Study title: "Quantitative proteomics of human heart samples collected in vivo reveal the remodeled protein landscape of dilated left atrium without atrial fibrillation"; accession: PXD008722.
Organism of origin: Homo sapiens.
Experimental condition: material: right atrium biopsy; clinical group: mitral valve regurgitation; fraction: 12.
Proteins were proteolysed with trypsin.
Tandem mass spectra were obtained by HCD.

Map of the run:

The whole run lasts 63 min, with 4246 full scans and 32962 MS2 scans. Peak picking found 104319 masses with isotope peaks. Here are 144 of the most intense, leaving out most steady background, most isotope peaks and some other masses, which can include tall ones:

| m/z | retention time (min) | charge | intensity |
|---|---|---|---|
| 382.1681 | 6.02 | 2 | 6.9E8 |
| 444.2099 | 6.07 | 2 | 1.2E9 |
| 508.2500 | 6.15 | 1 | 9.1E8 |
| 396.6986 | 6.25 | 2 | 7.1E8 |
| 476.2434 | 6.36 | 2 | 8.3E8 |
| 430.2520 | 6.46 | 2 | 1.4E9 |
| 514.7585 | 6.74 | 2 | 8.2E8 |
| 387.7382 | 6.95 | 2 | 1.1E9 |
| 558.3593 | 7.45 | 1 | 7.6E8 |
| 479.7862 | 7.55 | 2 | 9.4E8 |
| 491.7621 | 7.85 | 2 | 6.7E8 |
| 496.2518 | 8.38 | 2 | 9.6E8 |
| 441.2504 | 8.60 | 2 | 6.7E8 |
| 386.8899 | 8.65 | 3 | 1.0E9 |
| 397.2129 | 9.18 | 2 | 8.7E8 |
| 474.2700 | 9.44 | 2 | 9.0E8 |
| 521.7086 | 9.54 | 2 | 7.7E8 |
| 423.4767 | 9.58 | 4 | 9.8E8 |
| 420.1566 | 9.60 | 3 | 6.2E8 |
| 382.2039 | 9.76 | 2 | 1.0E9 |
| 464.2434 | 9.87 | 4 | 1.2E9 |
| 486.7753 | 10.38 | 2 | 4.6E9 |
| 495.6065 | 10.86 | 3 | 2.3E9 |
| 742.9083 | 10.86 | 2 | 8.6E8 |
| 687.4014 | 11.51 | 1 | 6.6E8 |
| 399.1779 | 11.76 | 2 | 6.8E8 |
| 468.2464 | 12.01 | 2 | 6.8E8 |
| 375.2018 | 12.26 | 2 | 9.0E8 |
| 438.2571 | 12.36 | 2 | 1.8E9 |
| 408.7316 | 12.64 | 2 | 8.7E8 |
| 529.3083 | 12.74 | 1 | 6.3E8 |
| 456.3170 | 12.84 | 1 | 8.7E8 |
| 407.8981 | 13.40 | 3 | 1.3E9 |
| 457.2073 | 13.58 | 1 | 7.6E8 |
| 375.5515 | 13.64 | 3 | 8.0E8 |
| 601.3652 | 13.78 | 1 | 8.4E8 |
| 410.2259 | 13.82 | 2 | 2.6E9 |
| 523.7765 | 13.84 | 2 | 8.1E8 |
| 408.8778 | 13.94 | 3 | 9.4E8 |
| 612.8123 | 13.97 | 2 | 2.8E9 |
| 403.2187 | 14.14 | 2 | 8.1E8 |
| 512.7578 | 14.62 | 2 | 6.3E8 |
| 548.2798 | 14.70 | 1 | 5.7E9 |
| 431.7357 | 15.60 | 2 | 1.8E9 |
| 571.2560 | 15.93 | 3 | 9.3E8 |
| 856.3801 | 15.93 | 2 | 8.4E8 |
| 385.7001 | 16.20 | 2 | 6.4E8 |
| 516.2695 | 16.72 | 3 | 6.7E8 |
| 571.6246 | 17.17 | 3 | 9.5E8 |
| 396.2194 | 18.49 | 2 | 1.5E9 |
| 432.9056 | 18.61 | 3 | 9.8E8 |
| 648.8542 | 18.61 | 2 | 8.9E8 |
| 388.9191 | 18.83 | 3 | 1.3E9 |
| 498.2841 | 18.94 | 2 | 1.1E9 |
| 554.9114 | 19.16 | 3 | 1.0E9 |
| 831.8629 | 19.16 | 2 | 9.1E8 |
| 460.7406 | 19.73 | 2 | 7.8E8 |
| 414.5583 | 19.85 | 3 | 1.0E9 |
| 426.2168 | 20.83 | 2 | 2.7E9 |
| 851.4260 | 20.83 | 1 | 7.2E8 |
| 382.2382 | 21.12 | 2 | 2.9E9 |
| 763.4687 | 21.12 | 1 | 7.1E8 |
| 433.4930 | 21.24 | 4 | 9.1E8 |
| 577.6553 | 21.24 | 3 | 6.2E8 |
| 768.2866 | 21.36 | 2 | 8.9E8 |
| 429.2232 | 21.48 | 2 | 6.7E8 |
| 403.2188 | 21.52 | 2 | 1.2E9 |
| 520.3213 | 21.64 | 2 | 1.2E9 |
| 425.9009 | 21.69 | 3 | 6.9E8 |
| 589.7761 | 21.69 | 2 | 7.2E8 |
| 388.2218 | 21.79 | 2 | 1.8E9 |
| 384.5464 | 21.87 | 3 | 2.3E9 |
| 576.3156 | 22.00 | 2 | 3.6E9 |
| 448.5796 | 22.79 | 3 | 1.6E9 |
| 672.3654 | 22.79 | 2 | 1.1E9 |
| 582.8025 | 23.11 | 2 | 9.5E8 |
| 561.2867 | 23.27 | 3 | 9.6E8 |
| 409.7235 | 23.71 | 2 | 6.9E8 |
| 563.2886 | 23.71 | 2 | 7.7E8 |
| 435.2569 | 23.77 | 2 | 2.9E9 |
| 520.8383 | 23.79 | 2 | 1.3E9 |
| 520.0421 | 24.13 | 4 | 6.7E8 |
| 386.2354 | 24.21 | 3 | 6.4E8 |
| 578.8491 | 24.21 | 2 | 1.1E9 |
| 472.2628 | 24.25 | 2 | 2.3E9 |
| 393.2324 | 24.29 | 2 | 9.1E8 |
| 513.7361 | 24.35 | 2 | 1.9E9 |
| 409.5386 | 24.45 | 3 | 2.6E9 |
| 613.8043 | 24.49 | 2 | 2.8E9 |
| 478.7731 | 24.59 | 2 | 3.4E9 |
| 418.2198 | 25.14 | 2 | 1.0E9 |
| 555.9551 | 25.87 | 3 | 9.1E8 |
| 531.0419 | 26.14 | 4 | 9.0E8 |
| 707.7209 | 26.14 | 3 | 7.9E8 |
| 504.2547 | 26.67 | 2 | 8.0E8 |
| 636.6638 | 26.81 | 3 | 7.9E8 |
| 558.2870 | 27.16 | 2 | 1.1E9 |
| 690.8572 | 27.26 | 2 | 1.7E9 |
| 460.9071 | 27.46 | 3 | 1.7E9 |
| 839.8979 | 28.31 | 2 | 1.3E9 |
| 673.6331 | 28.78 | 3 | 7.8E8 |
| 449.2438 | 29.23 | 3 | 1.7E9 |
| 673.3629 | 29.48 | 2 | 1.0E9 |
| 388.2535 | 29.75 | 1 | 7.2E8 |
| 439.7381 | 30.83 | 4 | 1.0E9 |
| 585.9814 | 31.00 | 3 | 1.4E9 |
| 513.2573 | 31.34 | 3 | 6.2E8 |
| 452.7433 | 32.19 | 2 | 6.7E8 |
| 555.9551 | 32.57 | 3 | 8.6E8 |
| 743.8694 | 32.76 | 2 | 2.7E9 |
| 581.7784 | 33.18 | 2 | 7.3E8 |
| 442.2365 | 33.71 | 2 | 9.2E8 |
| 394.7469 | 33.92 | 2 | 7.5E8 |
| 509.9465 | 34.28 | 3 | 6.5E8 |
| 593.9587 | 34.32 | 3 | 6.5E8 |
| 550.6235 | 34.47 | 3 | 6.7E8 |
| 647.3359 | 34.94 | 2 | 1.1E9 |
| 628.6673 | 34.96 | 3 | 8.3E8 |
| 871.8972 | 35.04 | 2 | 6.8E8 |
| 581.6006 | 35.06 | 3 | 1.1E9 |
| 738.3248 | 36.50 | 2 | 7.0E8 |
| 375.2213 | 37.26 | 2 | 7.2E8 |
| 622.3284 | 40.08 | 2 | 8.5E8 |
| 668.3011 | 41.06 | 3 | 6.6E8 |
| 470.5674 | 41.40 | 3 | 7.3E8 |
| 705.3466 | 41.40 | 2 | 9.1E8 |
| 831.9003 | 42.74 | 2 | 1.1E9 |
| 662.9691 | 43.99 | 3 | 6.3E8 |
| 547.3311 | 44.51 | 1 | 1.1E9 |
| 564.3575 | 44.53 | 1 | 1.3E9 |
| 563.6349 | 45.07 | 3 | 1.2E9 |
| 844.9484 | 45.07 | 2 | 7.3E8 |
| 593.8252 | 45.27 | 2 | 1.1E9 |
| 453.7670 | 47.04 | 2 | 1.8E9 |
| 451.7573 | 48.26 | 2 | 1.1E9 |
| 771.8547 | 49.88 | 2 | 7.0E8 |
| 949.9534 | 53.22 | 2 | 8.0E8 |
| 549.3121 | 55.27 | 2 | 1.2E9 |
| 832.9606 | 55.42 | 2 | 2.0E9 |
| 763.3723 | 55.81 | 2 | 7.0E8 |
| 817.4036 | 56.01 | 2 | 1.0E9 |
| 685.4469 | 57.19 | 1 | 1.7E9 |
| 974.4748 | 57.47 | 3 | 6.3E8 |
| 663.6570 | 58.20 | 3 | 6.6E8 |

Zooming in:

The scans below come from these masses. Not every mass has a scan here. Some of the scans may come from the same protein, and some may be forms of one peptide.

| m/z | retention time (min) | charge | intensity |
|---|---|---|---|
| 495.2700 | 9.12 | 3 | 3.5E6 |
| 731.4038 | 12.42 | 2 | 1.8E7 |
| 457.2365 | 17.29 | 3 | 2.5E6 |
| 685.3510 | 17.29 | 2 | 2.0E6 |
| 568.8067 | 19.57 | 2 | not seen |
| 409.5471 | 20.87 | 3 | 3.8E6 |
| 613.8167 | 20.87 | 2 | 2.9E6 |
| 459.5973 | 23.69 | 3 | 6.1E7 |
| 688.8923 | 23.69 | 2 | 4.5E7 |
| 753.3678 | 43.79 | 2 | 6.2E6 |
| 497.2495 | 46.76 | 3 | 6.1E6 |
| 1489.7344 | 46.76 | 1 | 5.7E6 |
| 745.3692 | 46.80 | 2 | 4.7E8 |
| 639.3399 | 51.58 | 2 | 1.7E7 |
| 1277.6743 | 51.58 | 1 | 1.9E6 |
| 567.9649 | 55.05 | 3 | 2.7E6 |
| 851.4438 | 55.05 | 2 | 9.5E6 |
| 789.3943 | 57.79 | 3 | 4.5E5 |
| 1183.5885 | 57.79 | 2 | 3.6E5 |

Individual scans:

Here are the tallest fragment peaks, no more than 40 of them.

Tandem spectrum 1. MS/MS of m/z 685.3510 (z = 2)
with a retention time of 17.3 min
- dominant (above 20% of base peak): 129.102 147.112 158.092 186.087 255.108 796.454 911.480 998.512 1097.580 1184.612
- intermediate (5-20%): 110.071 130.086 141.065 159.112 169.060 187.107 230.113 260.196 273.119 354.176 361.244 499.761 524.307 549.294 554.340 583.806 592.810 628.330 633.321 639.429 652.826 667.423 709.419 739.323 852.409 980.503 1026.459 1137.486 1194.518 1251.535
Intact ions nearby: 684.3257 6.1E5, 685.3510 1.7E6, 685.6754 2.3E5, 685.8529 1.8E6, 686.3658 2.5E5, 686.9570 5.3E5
Candidate: NASVSDSGKYTIK
Estimated confidence: 0.99
Next best: none
Protein: Titin (TTN, Q8WZ42)
Explained peaks: 147.11 y1; 260.20 y2; 361.24 y3; 524.31 y4; 709.42 y6; 796.45 y7; 911.48 y8; 998.51 y9; 499.76 y9^2+; 1097.58 y10; 549.29 y10^2+; 1184.61 y11; 592.81 y11^2+; 628.33 y12^2+; 186.09 b2; 273.12 b3; 129.10 y1-H2O; 130.09 y1-NH3; 980.50 y9-H2O; 583.81 y11-H2O^2+; 169.06 b2-NH3; 255.11 b3-H2O; 354.18 b4-H2O; 158.09 a2; 159.11 int. SV-CO; 187.11 int. SV
Likely co-fragmented peptide: RVLGQLHGGPSSC(cam)SATGTNR/3 at m/z 685.68, with 554.34 b5; 667.42 b6; 1137.49 y11; 1194.52 y12; 1251.54 y13

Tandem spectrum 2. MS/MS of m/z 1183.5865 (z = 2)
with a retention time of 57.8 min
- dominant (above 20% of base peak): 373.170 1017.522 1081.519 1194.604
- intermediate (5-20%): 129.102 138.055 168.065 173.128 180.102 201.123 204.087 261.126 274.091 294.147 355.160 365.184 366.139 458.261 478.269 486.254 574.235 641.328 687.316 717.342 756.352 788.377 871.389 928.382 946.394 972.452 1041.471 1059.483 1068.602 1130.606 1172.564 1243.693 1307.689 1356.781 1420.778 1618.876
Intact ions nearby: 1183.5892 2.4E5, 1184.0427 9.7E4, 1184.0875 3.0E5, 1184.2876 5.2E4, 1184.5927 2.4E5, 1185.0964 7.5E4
Candidate: SLGDISDEELLLPIDDYLAM(ox)K
Estimated confidence: 0.99
Next best: none
Protein: Titin (TTN, Q8WZ42)
Explained peaks: 294.15 y2; 365.18 y3; 478.27 y4; 641.33 y5; 756.35 y6; 871.39 y7; 1081.52 y9; 1194.60 y10; 1307.69 y11; 1420.78 y12; 201.12 b2; 373.17 b4; 486.25 b5; 946.39 b9; 1059.48 b10; 1172.56 b11; 129.10 y1-H2O; 1017.52 y9-CH4SO; 1130.61 y10-CH4SO; 1243.69 y11-CH4SO; 1356.78 y12-CH4SO; 355.16 b4-H2O; 928.38 b9-H2O; 1041.47 b10-H2O; 173.13 a2; 458.26 a5; 717.34 int. PIDDYL

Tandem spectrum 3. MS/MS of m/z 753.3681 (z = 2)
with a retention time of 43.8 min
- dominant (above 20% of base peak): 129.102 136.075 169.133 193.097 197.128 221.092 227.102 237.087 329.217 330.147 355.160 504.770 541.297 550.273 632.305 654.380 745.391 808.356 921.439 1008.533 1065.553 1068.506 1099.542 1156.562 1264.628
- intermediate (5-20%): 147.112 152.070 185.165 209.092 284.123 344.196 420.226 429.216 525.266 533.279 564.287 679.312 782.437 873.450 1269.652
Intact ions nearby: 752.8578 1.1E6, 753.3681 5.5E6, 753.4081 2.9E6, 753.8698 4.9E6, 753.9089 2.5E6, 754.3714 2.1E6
Candidate: no peptide assigned

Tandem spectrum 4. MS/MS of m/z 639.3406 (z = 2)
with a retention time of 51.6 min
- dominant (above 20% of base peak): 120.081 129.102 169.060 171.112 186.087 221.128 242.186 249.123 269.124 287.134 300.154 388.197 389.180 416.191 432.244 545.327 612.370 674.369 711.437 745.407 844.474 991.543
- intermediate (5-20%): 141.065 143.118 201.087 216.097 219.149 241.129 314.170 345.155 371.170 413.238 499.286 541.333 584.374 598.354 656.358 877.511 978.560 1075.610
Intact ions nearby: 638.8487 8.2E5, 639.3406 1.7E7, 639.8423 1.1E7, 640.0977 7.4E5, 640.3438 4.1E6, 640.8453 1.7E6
Candidate: ANTFVAELKGLD
Estimated confidence: 0.99
Next best: none
Protein: Malate dehydrogenase, mitochondrial (MDH2, P40926)
Explained peaks: 432.24 y4; 545.33 y5; 674.37 y6; 745.41 y7; 844.47 y8; 991.54 y9; 186.09 b2; 287.13 b3; 656.36 y6-H2O; 169.06 b2-NH3; 269.12 b3-H2O; 416.19 b4-H2O; 143.12 int. VA-CO; 171.11 int. VA; 201.09 int. AE; 216.10 int. NT; 221.13 int. TF-CO; 242.19 int. LK; 249.12 int. TF; 300.15 int. VAE; 314.17 int. AEL; 413.24 int. VAEL; 120.08 F immonium

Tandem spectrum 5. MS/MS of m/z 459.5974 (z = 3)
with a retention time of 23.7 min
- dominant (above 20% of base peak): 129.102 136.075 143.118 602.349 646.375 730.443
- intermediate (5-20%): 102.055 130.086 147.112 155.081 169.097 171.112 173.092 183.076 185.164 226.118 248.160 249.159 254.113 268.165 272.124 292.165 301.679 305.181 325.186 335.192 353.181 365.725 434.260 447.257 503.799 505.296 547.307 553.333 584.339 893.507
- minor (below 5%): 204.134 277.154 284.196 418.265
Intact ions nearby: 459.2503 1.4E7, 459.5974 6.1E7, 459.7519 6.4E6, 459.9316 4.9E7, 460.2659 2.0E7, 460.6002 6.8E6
Candidate: EAAVLYKPAVSTK
Estimated confidence: 0.99
Next best: none
Protein: Titin (TTN, Q8WZ42)
Explained peaks: 147.11 y1; 248.16 y2; 335.19 y3; 434.26 y4; 505.30 y5; 602.35 y6; 301.68 y6^2+; 730.44 y7; 365.73 y7^2+; 893.51 y8; 447.26 y8^2+; 503.80 y9^2+; 553.33 y10^2+; 272.12 b3; 129.10 y1-H2O; 130.09 y1-NH3; 584.34 y6-H2O; 183.08 b2-H2O; 254.11 b3-H2O; 353.18 b4-H2O; 102.06 a1; 173.09 a2; 143.12 int. AV-CO; 169.10 int. PA; 171.11 int. AV; 249.16 int. LY-CO; 268.17 int. PAV; 277.15 int. LY; 284.20 int. AVL; 292.17 int. YK; 136.08 Y immonium
Likely co-fragmented peptide: DGVVEITGK/2 at m/z 459.25, with 204.13 y2; 305.18 y3; 418.27 y4; 547.31 y5; 646.38 y6

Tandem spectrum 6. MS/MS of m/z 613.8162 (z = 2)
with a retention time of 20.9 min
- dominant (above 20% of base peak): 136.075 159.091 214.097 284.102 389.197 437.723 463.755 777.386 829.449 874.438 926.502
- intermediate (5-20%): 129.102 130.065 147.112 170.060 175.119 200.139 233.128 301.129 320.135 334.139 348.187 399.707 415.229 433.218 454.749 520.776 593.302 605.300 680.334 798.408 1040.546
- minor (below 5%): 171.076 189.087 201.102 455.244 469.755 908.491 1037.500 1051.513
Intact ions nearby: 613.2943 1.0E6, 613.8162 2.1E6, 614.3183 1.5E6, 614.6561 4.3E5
Candidate: WNPPLRDGGSK
Estimated confidence: 0.99
Next best: none
Protein: Titin (TTN, Q8WZ42)
Explained peaks: 147.11 y1; 348.19 y4; 829.45 y8; 415.23 y8^2+; 926.50 y9; 463.76 y9^2+; 1040.55 y10; 520.78 y10^2+; 301.13 b2; 129.10 y1-H2O; 908.49 y9-H2O; 454.75 y9-H2O^2+; 455.24 y9-NH3^2+; 284.10 b2-NH3; 605.30 precursor-NH3^2+; 159.09 W immonium

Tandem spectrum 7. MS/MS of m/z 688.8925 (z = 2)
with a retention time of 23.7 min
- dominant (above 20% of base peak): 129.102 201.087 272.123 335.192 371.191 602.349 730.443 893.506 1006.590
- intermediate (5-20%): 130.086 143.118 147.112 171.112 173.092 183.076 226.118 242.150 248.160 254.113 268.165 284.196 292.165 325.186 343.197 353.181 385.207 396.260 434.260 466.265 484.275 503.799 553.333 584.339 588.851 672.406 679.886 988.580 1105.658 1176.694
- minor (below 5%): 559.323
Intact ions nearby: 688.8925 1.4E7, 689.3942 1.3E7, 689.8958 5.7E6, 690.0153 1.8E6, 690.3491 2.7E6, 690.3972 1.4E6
The same neutral mass as scan 5, in a different charge state and at about the same time. Recurring here: that scan's y2, y3, y4, y6, y7, y8, y9^2+ and y10^2+.
Candidate: EAAVLYKPAVSTK
Estimated confidence: 0.99
Next best: none
Protein: Titin (TTN, Q8WZ42)
Explained peaks: 147.11 y1; 248.16 y2; 335.19 y3; 434.26 y4; 602.35 y6; 730.44 y7; 893.51 y8; 1006.59 y9; 503.80 y9^2+; 1105.66 y10; 553.33 y10^2+; 1176.69 y11; 588.85 y11^2+; 201.09 b2; 272.12 b3; 371.19 b4; 484.28 b5; 129.10 y1-H2O; 130.09 y1-NH3; 584.34 y6-H2O; 988.58 y9-H2O; 183.08 b2-H2O; 254.11 b3-H2O; 353.18 b4-H2O; 466.27 b5-H2O; 173.09 a2; 343.20 a4; 679.89 precursor-H2O^2+; 143.12 int. AV-CO; 171.11 int. AV; 242.15 int. AAV; 268.17 int. PAV; 284.20 int. AVL; 292.17 int. YK; 396.26 int. KPAV

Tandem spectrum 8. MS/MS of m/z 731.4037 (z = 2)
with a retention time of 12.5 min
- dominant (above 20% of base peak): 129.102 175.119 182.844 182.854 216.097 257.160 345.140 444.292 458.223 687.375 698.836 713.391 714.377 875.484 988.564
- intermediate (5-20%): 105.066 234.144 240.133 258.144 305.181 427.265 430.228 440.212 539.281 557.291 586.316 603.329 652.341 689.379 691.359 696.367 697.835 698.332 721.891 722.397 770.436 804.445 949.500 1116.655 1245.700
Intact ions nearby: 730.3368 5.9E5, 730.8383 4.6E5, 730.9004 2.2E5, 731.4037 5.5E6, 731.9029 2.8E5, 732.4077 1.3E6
Candidate: SQEKLALKEEASK as its M+1 isotope
Estimated confidence: 0.99
Next best: none
Protein: Titin (TTN, Q8WZ42)
Explained peaks: 234.14 y2; 305.18 y3; 691.36 y6; 804.45 y7; 875.48 y8; 988.56 y9; 1116.66 y10; 1245.70 y11; 687.38 y12^2+; 216.10 b2; 345.14 b3; 586.32 b5; 770.44 b7; 129.10 y1-H2O; 721.89 precursor-H2O^2+; 458.22 int. KEEA; 722.40 precursor-H2O^2+ isotope

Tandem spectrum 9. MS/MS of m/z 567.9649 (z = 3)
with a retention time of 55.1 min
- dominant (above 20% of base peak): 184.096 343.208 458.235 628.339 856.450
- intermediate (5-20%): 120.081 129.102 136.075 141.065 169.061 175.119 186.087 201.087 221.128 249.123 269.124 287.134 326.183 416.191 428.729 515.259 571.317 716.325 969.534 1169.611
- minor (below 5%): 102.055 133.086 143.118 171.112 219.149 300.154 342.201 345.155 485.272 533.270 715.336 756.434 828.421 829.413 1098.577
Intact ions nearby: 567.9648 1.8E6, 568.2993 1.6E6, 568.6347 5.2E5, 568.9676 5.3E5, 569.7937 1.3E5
Compared with scan 4, this peptide measures about 424.21 Da heavier. Shared peaks include scan 4's b2 and b3. Moved by the same mass: that scan's y4 to 856.45 (y7 here), y5 to 969.53 (y8 here), y6 to 1098.58 (y9 here), y7 to 1169.61 (y10 here).
Candidate: ANTFVAELK(succ)GLDPAR
Estimated confidence: 0.90
Next best: none
Protein: Malate dehydrogenase, mitochondrial (MDH2, P40926)
Explained peaks: 175.12 y1; 343.21 y3; 458.24 y4; 571.32 y5; 628.34 y6; 856.45 y7; 428.73 y7^2+; 969.53 y8; 485.27 y8^2+; 1098.58 y9; 1169.61 y10; 186.09 b2; 287.13 b3; 533.27 b5; 326.18 y3-NH3; 169.06 b2-NH3; 269.12 b3-H2O; 416.19 b4-H2O; 515.26 b5-H2O; 715.34 b7-H2O; 716.33 b7-NH3; 828.42 b8-H2O; 829.41 b8-NH3; 143.12 int. VA-CO; 171.11 int. VA; 201.09 int. AE; 221.13 int. TF-CO; 249.12 int. TF; 300.15 int. VAE; 342.20 int. LK(succ); 102.06 E immonium; 120.08 F immonium

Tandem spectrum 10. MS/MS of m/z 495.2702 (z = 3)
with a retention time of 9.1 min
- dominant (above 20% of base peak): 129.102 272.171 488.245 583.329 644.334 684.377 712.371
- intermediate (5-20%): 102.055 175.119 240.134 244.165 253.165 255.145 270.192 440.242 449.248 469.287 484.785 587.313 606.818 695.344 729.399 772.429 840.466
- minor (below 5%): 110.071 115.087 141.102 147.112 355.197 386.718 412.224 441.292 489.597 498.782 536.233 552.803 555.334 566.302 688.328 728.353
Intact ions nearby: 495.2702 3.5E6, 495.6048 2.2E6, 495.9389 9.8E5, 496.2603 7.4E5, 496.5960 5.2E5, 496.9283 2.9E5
Candidate: IRAQNEKGVSEPR
Estimated confidence: 0.99
Next best: none
Protein: Titin (TTN, Q8WZ42)
Explained peaks: 175.12 y1; 272.17 y2; 488.25 y4; 587.31 y5; 644.33 y6; 772.43 y7; 386.72 y7^2+; 270.19 b2; 469.29 b4; 583.33 b5; 712.37 b6; 840.47 b7; 449.25 b8^2+; 498.78 b9^2+; 606.82 b11^2+; 255.15 y2-NH3; 253.17 b2-NH3; 566.30 b5-NH3; 695.34 b6-NH3; 412.22 b7-NH3^2+; 440.24 b8-H2O^2+; 441.29 a4; 555.33 a5; 684.38 a6; 489.60 precursor-NH3^3+; 102.06 E immonium

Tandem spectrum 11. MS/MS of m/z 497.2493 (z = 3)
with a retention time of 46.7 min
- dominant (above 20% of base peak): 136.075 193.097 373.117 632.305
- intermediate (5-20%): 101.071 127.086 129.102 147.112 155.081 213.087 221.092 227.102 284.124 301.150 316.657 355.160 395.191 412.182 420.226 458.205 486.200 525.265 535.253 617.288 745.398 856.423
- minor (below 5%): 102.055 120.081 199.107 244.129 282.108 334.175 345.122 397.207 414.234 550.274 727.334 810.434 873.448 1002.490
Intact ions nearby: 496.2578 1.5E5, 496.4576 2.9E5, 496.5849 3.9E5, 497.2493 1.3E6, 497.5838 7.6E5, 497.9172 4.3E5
Candidate: GYLGPEQLPDC(cam)LK
Estimated confidence: 0.99
Next best: none
Protein: Malate dehydrogenase, mitochondrial (MDH2, P40926)
Explained peaks: 147.11 y1; 420.23 y3; 535.25 y4; 632.31 y5; 316.66 y5^2+; 873.45 y7; 1002.49 y8; 550.27 y9^2+; 221.09 b2; 334.18 b3; 617.29 b6; 129.10 y1-H2O; 856.42 y7-NH3; 727.33 b7-H2O; 193.10 a2; 127.09 int. GP-CO; 155.08 int. GP; 199.11 int. PE-CO; 213.09 int. PD; 227.10 int. PE; 284.12 int. GPE; 355.16 int. PEQ; 373.12 int. PDC(cam); 397.21 int. LGPE; 412.18 int. GPEQ; 486.20 int. LPDC(cam); 101.07 Q immonium; 102.06 E immonium; 136.08 Y immonium

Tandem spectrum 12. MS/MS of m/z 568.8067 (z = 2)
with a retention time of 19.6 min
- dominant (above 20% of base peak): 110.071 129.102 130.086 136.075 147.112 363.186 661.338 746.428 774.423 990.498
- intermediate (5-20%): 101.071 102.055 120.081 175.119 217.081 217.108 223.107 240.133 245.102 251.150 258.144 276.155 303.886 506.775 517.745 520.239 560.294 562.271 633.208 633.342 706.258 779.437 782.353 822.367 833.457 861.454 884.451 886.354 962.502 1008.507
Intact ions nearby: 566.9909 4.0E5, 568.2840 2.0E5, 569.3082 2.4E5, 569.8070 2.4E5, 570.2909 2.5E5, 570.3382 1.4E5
Candidate: RSW(kyn)QVISEK
Estimated confidence: 0.85
Next best: none
Protein: Titin (TTN, Q8WZ42)
Explained peaks: 147.11 y1; 276.16 y2; 363.19 y3; 562.27 b4; 661.34 b5; 774.42 b6; 861.45 b7; 990.50 b8; 129.10 y1-H2O; 130.09 y1-NH3; 258.14 y2-H2O; 633.34 a5; 746.43 a6; 833.46 a7; 962.50 a8; 560.29 precursor-NH3^2+; 101.07 Q immonium; 102.06 E immonium

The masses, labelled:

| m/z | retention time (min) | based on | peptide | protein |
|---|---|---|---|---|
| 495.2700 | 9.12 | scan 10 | IRAQNEKGVSEPR | TTN |
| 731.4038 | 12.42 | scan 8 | SQEKLALKEEASK as its M+1 isotope | TTN |
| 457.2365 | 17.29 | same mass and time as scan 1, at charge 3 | NASVSDSGKYTIK | TTN |
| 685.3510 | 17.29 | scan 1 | NASVSDSGKYTIK | TTN |
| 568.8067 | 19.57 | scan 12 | RSW(kyn)QVISEK | TTN |
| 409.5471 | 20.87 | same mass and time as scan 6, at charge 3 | WNPPLRDGGSK | TTN |
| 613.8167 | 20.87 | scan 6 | WNPPLRDGGSK | TTN |
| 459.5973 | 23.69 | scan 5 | EAAVLYKPAVSTK | TTN |
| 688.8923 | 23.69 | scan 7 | EAAVLYKPAVSTK | TTN |
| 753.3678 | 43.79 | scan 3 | no label | - |
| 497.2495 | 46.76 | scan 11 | GYLGPEQLPDC(cam)LK | MDH2 |
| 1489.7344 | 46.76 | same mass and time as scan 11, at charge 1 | GYLGPEQLPDC(cam)LK | MDH2 |
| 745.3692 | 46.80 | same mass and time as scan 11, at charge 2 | GYLGPEQLPDC(cam)LK | MDH2 |
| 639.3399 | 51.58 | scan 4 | ANTFVAELKGLD | MDH2 |
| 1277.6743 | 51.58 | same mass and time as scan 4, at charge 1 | ANTFVAELKGLD | MDH2 |
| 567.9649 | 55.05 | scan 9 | ANTFVAELK(succ)GLDPAR | MDH2 |
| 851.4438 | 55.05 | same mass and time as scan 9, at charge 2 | ANTFVAELK(succ)GLDPAR | MDH2 |
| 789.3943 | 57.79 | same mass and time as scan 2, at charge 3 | SLGDISDEELLLPIDDYLAM(ox)K | TTN |
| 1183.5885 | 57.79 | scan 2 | SLGDISDEELLLPIDDYLAM(ox)K | TTN |

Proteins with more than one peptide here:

- Scans 1, 2, 5, 6, 7, 8, 10 and 12: 7 peptides of Titin (TTN, Q8WZ42). These scans cover residues 28802-28812, 29420-29428, 30636-30648, 32864-32876, 33013-33033, 33916-33928 and 34122-34134 of its 34350 residues.
- Scans 4, 9 and 11: 3 peptides of Malate dehydrogenase, mitochondrial (MDH2, P40926). These scans cover residues 79-91 and 177-191 of its 338 residues.